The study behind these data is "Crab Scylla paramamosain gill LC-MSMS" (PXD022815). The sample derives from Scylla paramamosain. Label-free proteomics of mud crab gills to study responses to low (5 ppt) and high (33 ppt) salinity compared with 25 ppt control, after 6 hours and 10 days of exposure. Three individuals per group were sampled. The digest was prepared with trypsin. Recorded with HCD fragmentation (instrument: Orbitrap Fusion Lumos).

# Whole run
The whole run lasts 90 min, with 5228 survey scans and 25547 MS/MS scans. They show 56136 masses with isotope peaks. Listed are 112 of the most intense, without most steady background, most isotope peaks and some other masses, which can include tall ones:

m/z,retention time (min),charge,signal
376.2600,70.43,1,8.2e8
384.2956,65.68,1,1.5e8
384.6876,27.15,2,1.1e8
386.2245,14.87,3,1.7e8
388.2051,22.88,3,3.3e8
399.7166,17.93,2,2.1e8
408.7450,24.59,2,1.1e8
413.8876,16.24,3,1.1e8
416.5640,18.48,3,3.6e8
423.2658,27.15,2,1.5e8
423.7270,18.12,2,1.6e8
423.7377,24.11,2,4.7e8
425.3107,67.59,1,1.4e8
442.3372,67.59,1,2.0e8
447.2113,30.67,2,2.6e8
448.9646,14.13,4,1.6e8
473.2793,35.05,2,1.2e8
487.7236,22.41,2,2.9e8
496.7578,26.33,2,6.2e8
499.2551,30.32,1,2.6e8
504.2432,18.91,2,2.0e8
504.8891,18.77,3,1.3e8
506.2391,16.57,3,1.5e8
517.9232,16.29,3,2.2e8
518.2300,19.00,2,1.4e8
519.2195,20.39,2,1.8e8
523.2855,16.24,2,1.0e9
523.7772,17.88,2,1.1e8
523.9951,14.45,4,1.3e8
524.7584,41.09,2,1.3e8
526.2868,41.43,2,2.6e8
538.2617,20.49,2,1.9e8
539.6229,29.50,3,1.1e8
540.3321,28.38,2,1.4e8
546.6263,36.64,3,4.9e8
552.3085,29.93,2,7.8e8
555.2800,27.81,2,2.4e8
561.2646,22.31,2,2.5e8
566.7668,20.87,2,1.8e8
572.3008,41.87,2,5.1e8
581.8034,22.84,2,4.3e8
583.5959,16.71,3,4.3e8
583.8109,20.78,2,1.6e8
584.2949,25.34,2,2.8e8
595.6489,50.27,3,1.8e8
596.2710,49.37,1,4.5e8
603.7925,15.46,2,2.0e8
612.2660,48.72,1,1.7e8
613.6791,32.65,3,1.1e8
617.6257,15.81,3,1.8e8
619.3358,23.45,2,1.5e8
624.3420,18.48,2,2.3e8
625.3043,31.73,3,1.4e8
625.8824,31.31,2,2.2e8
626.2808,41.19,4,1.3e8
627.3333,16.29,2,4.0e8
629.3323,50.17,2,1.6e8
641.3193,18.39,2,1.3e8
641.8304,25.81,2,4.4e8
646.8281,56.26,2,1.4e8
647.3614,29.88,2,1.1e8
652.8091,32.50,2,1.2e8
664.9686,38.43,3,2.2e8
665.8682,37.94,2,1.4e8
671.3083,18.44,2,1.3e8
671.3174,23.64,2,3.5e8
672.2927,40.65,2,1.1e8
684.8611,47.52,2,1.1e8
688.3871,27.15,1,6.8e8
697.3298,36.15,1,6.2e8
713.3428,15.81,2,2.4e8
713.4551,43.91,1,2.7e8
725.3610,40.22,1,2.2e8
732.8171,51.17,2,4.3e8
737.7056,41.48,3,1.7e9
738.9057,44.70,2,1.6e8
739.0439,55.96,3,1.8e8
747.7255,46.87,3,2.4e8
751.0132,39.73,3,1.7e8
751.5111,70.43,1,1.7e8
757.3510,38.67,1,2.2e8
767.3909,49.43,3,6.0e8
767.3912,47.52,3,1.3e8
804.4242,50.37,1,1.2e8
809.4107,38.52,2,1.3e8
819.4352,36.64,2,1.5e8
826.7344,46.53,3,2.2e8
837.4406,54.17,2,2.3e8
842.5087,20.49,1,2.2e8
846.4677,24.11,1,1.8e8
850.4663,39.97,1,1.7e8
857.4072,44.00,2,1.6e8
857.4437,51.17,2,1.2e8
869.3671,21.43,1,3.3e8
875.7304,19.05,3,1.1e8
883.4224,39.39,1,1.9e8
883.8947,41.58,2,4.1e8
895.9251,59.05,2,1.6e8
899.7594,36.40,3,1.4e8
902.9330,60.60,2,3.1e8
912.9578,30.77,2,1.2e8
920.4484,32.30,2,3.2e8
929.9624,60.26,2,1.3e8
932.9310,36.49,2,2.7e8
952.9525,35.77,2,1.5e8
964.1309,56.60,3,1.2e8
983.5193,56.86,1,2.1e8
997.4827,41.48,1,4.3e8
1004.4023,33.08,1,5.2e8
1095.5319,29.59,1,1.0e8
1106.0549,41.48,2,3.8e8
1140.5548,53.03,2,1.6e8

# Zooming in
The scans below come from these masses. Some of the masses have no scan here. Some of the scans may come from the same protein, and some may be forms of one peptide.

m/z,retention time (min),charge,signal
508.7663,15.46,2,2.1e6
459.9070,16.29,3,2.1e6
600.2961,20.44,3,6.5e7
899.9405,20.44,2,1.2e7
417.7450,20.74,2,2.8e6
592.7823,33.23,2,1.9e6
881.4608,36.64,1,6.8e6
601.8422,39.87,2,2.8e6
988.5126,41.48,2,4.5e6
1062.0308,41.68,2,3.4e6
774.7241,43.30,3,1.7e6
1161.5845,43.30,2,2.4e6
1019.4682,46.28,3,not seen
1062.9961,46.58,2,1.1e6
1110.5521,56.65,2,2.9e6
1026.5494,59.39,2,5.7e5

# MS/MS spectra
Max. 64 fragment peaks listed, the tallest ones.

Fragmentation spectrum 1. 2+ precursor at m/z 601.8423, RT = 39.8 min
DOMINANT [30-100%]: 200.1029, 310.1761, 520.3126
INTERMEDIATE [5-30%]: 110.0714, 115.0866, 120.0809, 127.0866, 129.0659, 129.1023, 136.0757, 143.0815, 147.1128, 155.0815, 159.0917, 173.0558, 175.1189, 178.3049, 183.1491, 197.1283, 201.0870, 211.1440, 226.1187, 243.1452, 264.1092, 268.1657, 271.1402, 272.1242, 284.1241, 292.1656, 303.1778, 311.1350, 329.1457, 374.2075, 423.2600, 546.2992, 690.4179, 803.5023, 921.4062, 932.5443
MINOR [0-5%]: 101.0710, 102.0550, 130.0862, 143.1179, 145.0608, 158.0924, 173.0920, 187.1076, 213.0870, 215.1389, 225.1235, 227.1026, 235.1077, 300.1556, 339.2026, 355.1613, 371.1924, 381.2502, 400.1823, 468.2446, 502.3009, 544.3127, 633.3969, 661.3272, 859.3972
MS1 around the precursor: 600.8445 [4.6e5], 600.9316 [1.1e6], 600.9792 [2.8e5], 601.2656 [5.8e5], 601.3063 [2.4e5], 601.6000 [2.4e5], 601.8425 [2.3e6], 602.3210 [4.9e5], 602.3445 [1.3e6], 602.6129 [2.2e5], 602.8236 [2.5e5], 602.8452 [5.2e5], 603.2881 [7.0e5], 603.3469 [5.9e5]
What it could be:
* AGAAELGIPLYK - 99%
Protein: Enolase (O3P69_015261, A0AAW0T5Y7)
Fragment annotation: y1 147.1128, y2 310.1761, y3 423.2600, y4 520.3126, y5 633.3969, y6 690.4179, y7 803.5023, y8 932.5443, b2 129.0659, b3 200.1029, b4 271.1402, b5 400.1823, y1-H2O 129.1023, y1-NH3 130.0862, y2-H2O 292.1656, y4-H2O 502.3009, a2 101.0710, a4 243.1452, int(AA-CO) 115.0866, int(AA) 143.0815, int(AE-CO) 173.0920, int(IP-CO) 183.1491, int(AE) 201.0870, int(IP) 211.1440, int(GIP) 268.1657, int(AAE) 272.1242, int(ELG) 300.1556, int(GAAE) 329.1457, int(AELG) 371.1924, int(PLY) 374.2075, int(LGIP) 381.2502, imm. E 102.0550, imm. Y 136.0757

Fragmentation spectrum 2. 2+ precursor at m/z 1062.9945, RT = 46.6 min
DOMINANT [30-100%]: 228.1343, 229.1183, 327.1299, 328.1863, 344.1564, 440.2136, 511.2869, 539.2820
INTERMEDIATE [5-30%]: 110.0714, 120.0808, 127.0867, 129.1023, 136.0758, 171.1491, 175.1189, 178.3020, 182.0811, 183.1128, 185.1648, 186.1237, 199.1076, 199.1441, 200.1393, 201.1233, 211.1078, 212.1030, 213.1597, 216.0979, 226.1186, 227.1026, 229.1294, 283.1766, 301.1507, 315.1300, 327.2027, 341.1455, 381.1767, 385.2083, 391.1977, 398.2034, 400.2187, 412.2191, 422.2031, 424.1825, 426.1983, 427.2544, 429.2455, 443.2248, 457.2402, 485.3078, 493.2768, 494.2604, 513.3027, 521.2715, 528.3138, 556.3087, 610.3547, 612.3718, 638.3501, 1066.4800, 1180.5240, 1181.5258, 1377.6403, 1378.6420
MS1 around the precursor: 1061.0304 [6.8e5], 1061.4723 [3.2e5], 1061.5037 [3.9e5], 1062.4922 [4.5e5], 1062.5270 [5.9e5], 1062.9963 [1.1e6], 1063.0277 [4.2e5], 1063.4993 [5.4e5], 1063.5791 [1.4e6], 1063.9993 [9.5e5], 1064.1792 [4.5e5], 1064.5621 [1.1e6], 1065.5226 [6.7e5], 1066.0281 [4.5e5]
What it could be:
* DLEERPNPDNPGAPENTLF - 60%
Protein: Tyrosinase copper-binding domain-containing protein (O3P69_020255, A0AAW0TNJ4), if the peptide is right
Fragment annotation: y4 494.2604, b2 229.1183, b9 1066.4800, b10 1180.5240, b2-H2O 211.1078, a2 201.1233, imm. F 120.0808, b10 isotope 1181.5258

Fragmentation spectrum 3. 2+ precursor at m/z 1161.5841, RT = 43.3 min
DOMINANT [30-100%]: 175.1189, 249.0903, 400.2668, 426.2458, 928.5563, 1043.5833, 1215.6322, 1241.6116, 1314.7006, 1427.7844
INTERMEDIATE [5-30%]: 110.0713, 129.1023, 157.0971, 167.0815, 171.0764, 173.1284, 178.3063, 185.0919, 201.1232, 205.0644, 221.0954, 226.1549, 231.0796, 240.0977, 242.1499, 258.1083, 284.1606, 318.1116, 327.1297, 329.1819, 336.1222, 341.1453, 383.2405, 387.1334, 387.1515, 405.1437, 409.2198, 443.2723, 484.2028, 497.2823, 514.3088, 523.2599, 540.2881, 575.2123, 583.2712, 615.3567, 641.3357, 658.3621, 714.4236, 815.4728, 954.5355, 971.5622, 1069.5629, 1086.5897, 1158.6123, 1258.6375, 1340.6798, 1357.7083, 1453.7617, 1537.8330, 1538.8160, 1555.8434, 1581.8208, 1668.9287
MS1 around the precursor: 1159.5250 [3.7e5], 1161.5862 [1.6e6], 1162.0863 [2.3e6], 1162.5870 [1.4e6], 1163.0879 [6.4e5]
What it could be: none found

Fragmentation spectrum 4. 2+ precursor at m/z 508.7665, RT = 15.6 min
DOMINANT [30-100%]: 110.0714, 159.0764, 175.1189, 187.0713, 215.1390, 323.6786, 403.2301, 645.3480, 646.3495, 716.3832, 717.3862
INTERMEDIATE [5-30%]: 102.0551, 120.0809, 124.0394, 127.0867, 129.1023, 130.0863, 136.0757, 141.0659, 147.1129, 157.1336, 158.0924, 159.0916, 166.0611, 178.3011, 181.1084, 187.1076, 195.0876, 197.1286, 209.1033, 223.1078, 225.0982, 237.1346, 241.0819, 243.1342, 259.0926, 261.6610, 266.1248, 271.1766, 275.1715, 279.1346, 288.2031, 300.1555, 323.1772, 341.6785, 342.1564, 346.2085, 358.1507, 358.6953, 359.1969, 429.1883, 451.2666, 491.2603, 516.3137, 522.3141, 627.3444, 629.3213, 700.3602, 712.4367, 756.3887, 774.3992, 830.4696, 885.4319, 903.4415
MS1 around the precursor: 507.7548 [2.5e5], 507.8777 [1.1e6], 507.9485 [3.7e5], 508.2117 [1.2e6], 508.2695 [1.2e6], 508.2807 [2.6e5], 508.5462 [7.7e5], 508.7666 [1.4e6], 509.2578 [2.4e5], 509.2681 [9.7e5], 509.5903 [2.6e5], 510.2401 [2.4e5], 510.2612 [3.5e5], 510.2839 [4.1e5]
What it could be:
* IEEELGAGAK - 99%
Protein: Enolase (O3P69_015261, A0AAW0T5Y7)
Fragment annotation: y1 147.1129, y3 275.1715, y4 346.2085, y5 403.2301, y6 516.3137, y8 774.3992, y9 903.4415, b2 243.1342, y1-H2O 129.1023, y1-NH3 130.0863, y7-H2O 627.3444, y8-H2O 756.3887, y9-H2O 885.4319, a2 215.1390, imm. E 102.0551
Likely co-fragmented peptide: DAIAHGYIR, 2+, precursor 508.27. Ions: y1 175.1189, b2 187.0713, y2 288.2031, b3 300.1555, y3 451.2666, y5 645.3480, y6 716.3832

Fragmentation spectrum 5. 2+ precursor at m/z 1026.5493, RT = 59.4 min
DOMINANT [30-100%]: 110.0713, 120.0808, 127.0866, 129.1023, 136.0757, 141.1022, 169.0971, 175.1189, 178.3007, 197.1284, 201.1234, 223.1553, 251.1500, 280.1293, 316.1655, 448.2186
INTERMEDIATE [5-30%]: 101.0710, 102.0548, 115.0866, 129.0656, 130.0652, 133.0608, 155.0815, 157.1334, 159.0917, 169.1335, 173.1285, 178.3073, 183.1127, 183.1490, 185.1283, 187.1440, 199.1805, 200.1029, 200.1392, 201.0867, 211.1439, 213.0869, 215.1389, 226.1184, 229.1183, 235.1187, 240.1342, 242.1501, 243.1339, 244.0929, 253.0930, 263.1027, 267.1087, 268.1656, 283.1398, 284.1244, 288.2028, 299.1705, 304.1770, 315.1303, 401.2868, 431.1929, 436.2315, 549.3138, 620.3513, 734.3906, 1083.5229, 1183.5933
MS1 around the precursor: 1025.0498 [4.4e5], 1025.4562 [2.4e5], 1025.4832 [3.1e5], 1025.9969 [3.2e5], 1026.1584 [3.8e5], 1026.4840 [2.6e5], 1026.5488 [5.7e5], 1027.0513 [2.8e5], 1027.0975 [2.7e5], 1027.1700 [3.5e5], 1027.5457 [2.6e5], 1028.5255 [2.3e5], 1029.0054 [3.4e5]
What it could be:
* HIANLANYGEVILPVPAFN - 99%
Protein: Enolase (O3P69_015261, A0AAW0T5Y7)
Fragment annotation: y1 133.0608, y2 280.1293, y4 448.2186, b2 251.1500, b4 436.2315, b5 549.3138, b6 620.3513, b7 734.3906, b10 1083.5229, y2-NH3 263.1027, y4-NH3 431.1929, b3-H2O 304.1770, a2 223.1553, int(VPA) 268.1656, int(IAN) 299.1705, int(PAF) 316.1655, imm. E 102.0548, imm. H 110.0713, imm. F 120.0808, imm. Y 136.0757

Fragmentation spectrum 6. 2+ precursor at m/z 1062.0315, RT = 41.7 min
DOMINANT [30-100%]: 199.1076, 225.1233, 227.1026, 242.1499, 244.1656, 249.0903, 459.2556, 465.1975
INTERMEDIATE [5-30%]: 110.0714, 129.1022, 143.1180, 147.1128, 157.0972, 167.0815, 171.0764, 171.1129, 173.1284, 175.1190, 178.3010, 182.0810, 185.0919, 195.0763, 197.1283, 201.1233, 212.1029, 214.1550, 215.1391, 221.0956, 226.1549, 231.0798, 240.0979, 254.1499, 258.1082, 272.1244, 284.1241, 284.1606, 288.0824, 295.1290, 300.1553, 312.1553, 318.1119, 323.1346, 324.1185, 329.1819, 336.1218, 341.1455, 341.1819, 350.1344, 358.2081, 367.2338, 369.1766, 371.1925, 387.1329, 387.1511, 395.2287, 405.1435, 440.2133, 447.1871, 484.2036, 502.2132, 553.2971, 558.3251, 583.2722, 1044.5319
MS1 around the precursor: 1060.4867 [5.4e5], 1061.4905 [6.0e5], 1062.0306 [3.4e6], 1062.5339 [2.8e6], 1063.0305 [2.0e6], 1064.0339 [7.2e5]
What it could be:
* M[+15.9949]TSSTSIQIVGDDLTVTNPK - 90%
Protein: Enolase (O3P69_015261, A0AAW0T5Y7)
Fragment annotation: y1 147.1128, y2 244.1656, y3 358.2081, y4 459.2556, y5 558.3251, b2 249.0903, b3 336.1218, y1-H2O 129.1022, y2-H2O 226.1549, y3-NH3 341.1819, b2-CH4SO 185.0919, b2-H2O 231.0798, b3-CH4SO 272.1244, b3-H2O 318.1119, b4-H2O 405.1435, a2 221.0956, int(GDD) 288.0824, int(SIQ) 329.1819, int(VGDD) 387.1511

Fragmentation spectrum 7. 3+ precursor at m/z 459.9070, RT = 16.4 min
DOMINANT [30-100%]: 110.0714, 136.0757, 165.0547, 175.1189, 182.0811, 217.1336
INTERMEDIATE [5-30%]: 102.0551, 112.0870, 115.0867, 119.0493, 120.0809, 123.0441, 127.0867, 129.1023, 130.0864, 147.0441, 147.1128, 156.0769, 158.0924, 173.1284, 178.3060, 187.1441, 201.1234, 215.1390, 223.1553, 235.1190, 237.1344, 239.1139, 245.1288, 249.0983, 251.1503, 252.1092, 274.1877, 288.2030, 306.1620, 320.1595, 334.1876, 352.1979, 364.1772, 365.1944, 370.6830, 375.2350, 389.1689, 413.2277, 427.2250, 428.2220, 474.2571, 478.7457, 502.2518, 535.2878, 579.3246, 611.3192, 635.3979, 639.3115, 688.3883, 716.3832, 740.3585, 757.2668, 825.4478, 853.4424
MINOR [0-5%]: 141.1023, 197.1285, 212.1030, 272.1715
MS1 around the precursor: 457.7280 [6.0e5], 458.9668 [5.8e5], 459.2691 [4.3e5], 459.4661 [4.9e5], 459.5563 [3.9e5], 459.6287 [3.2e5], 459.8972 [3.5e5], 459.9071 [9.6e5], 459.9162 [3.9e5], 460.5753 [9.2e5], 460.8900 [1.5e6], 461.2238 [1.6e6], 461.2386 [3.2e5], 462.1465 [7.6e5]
What it could be:
* LTHLNHHPFVY - 99%
Protein: Tyrosinase copper-binding domain-containing protein (O3P69_020255, A0AAW0TNJ4)
Fragment annotation: y1 182.0811, y3 428.2220, b2 215.1390, b3 352.1979, b5 579.3246, b6 716.3832, b7 853.4424, b7 2+ 427.2250, b2-H2O 197.1285, b3-H2O 334.1876, a2 187.1441, a6 688.3883, a7 825.4478, int(PF-CO) 217.1336, int(HL-CO) 223.1553, int(HP) 235.1190, int(TH) 239.1139, int(PF) 245.1288, int(HL) 251.1503, int(NH) 252.1092, int(HLN) 365.1944, int(NHH) 389.1689, int(HLNH) 502.2518, imm. H 110.0714, imm. F 120.0809, imm. Y 136.0757

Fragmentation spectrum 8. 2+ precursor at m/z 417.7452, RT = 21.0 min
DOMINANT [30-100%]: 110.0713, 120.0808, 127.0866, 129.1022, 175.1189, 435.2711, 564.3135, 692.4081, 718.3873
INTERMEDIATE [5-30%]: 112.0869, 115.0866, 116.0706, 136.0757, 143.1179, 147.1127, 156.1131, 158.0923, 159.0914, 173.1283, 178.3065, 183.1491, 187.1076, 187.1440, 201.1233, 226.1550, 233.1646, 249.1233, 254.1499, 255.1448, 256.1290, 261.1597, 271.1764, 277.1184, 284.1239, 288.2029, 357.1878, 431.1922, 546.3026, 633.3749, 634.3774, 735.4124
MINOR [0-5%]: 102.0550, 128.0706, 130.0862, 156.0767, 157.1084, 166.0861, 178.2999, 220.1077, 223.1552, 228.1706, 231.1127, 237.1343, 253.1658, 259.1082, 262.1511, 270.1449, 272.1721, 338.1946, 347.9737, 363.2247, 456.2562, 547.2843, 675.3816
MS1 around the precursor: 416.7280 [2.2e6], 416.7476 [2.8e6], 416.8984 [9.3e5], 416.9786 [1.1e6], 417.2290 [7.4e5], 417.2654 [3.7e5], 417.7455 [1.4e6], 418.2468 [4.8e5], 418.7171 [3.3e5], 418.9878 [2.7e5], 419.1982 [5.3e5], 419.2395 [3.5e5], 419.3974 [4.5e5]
What it could be: unidentified

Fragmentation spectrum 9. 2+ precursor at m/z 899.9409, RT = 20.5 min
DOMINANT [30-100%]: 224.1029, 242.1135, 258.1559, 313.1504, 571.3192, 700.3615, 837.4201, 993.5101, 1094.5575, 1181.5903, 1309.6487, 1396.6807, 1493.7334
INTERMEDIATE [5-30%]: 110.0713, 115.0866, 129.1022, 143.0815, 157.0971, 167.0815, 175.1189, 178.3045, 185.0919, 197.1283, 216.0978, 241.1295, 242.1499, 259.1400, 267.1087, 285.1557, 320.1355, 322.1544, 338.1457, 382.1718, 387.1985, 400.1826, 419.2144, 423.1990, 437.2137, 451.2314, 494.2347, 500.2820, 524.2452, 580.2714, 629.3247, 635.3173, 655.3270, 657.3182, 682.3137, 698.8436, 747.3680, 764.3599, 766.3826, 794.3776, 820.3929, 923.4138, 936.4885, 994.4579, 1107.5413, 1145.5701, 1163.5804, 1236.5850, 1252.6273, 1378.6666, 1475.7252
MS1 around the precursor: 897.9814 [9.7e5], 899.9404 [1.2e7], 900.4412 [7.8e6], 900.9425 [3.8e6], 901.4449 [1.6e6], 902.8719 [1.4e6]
What it could be:
* AAVPSGASTGVHEALEM[+15.9949]R - 90%
Protein: Enolase (O3P69_015261, A0AAW0T5Y7)
Fragment annotation: y1 175.1189, y2 322.1544, y5 635.3173, y6 764.3599, b2 143.0815, b3 242.1499, y2-CH4SO 258.1559, y3-CH4SO 387.1985, y4-CH4SO 500.2820, y5-CH4SO 571.3192, y6-CH4SO 700.3615, y7-CH4SO 837.4201, y8-CH4SO 936.4885, y9-CH4SO 993.5101, y10-CH4SO 1094.5575, y11-CH4SO 1181.5903, y12-CH4SO 1252.6273, y13-CH4SO 1309.6487, y14-CH4SO 1396.6807, y15-CH4SO 1493.7334, y16-NH3 2+ 820.3929, a2 115.0866, imm. H 110.0713

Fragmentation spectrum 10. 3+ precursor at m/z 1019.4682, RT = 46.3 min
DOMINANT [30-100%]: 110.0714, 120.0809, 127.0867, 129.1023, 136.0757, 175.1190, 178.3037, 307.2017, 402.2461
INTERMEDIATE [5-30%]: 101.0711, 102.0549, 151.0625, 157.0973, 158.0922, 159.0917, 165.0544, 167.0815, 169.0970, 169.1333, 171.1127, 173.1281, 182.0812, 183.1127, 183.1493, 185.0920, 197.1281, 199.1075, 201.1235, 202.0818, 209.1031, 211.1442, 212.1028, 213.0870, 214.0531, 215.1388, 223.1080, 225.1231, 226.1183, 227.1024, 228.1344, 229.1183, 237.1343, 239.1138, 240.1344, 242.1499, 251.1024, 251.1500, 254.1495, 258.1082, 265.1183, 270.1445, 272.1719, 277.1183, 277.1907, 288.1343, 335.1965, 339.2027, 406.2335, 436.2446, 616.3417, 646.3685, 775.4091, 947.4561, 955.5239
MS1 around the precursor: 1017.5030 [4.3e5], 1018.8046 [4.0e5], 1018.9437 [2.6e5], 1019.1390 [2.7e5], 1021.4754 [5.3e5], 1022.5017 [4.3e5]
What it could be: unidentified

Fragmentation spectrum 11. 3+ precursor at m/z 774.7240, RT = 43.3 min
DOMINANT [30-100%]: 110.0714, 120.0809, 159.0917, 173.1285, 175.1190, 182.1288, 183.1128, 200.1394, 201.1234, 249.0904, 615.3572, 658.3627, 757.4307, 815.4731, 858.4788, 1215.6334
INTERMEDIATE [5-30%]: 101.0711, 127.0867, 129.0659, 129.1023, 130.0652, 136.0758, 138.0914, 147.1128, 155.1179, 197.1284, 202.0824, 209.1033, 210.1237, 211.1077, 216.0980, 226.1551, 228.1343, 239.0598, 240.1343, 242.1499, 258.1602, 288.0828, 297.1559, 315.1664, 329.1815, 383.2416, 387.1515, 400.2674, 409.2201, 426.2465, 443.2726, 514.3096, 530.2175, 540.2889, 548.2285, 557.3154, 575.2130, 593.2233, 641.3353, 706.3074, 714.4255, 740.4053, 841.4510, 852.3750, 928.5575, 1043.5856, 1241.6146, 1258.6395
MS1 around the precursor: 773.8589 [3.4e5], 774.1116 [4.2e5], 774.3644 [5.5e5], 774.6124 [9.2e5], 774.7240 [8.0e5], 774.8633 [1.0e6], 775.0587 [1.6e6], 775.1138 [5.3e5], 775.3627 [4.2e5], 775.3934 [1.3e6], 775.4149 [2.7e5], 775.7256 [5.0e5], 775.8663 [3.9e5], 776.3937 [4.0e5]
What it could be: no confident match

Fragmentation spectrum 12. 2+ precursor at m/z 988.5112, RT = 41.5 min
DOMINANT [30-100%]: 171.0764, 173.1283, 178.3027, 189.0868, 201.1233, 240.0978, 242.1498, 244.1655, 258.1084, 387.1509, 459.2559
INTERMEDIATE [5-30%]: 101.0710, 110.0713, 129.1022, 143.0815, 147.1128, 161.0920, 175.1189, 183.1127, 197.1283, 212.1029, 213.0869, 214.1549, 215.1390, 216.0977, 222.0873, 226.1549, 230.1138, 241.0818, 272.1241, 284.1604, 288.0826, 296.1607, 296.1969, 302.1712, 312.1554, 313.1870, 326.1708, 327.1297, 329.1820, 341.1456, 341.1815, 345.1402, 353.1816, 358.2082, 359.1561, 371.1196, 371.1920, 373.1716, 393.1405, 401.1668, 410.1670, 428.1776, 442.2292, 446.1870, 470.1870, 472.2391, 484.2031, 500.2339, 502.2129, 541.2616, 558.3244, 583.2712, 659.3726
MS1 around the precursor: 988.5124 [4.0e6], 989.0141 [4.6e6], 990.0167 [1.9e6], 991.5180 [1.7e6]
Relative to scan 6, the neutral mass is about 147.04 Da lighter. Recurring here: scan 6's y1, y2, y3, y4 and y5. Shifted by that mass: that scan's b3 to 189.0868 (b2 here).
What it could be:
* TSSTSIQIVGDDLTVTNPK - 90%
Protein: Enolase (O3P69_015261, A0AAW0T5Y7)
Fragment annotation: y1 147.1128, y2 244.1655, y3 358.2082, y4 459.2559, y5 558.3244, y6 659.3726, b2 189.0868, y1-H2O 129.1022, y2-H2O 226.1549, y3-NH3 341.1815, y4-NH3 442.2292, b2-H2O 171.0764, b3-H2O 258.1084, b4-H2O 359.1561, b5-H2O 446.1870, a2 161.0920, int(VGD) 272.1241, int(TSI-H2O) 284.1604, int(GDD) 288.0826, int(TSI) 302.1712, int(SIQ) 329.1820, int(VGDD) 387.1509, int(GDDL) 401.1668, imm. Q 101.0710

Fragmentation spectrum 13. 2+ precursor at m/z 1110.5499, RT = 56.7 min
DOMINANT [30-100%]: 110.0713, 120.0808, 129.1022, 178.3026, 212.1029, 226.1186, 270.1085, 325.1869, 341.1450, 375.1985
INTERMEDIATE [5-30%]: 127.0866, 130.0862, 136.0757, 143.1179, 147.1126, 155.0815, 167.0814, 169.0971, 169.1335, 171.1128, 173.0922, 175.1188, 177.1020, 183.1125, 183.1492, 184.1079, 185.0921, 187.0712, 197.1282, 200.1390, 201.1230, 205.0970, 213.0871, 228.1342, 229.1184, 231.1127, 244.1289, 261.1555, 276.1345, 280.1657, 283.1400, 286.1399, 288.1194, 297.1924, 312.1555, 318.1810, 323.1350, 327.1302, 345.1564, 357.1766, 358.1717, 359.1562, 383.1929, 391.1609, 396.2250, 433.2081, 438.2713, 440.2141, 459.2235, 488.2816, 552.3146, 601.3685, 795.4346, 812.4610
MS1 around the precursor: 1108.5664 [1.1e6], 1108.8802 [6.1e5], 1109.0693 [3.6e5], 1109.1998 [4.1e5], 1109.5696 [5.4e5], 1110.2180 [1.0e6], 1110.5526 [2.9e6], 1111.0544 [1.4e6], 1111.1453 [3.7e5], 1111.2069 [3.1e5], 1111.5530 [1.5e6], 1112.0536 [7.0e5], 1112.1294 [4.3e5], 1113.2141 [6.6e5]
What it could be:
* FGLDATAVGDEGGFAPNILNNK - 90%
Protein: Enolase (O3P69_015261, A0AAW0T5Y7)
Fragment annotation: y1 147.1126, y2 261.1555, y3 375.1985, y4 488.2816, y5 601.3685, y7 812.4610, b2 205.0970, b3 318.1810, b4 433.2081, y1-H2O 129.1022, y1-NH3 130.0862, y2-NH3 244.1289, y3-NH3 358.1717, y7-NH3 795.4346, a2 177.1020, int(AVG) 228.1342, int(DAT-H2O) 270.1085, int(GFA) 276.1345, int(APN) 283.1400, int(GLD) 286.1399, int(DAT) 288.1194, int(PNI) 325.1869, int(GLDA) 357.1766, int(DATA) 359.1562, int(EGGF) 391.1609, int(APNI) 396.2250, int(PNIL) 438.2713, int(PNILN) 552.3146, imm. F 120.0808

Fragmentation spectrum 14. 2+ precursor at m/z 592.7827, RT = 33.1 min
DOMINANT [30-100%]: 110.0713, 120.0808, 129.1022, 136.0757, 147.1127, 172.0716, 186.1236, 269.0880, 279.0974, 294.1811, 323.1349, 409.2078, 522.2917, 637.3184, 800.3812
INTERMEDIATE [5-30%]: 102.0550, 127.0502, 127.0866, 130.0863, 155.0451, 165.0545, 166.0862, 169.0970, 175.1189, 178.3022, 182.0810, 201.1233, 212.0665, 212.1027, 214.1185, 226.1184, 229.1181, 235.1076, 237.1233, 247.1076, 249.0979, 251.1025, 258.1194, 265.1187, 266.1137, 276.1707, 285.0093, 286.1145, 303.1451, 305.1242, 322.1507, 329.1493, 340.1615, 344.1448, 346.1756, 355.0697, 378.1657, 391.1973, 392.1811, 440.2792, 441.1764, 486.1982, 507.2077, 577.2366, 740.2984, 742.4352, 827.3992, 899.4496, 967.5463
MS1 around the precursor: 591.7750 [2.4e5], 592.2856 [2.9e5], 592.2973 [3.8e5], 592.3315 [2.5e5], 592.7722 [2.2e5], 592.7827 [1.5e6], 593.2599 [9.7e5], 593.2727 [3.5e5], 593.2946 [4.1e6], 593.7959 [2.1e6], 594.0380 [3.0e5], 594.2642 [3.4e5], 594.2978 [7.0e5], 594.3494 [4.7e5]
What it could be:
* GNNVYDLDFK - 99%
Protein: Enolase (O3P69_015261, A0AAW0T5Y7)
Fragment annotation: y1 147.1127, y2 294.1811, y3 409.2078, y4 522.2917, y5 637.3184, y6 800.3812, y7 899.4496, b2 172.0716, b3 286.1145, y1-H2O 129.1022, y1-NH3 130.0863, y2-H2O 276.1707, y3-H2O 391.1973, y3-NH3 392.1811, b2-NH3 155.0451, b3-NH3 269.0880, a3 258.1194, int(NV-CO) 186.1236, int(DL-CO) 201.1233, int(NV) 214.1185, int(DL) 229.1181, int(YD-CO) 251.1025, int(YD) 279.0974, int(DLD) 344.1448, int(VYD) 378.1657, int(YDLD) 507.2077, imm. F 120.0808, imm. Y 136.0757

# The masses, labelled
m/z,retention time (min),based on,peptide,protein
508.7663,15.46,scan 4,IEEELGAGAK,Enolase (A0AAW0T5Y7)
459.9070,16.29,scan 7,LTHLNHHPFVY,Tyrosinase copper-binding domain-containing protein (A0AAW0TNJ4)
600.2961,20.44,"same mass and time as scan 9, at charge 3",AAVPSGASTGVHEALEM[+15.9949]R,Enolase (A0AAW0T5Y7)
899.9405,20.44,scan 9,AAVPSGASTGVHEALEM[+15.9949]R,Enolase (A0AAW0T5Y7)
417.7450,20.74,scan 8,unassigned,-
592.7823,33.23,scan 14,GNNVYDLDFK,Enolase (A0AAW0T5Y7)
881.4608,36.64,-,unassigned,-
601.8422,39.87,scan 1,AGAAELGIPLYK,Enolase (A0AAW0T5Y7)
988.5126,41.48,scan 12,TSSTSIQIVGDDLTVTNPK,Enolase (A0AAW0T5Y7)
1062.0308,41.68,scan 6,M[+15.9949]TSSTSIQIVGDDLTVTNPK,Enolase (A0AAW0T5Y7)
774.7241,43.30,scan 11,unassigned,-
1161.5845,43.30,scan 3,unassigned,-
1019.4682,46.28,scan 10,unassigned,-
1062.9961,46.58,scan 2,DLEERPNPDNPGAPENTLF (uncertain),"Tyrosinase copper-binding domain-containing protein (A0AAW0TNJ4), if the peptide is right"
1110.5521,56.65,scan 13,FGLDATAVGDEGGFAPNILNNK,Enolase (A0AAW0T5Y7)
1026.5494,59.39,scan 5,HIANLANYGEVILPVPAFN,Enolase (A0AAW0T5Y7)

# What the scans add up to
- Scans 1, 4, 5, 6, 9, 12, 13 and 14: 8 peptides of Enolase (O3P69_015261, A0AAW0T5Y7). These scans cover residues 33-50, 121-151, 200-221, 254-263, 309-328 and 415-424 of its 486 residues.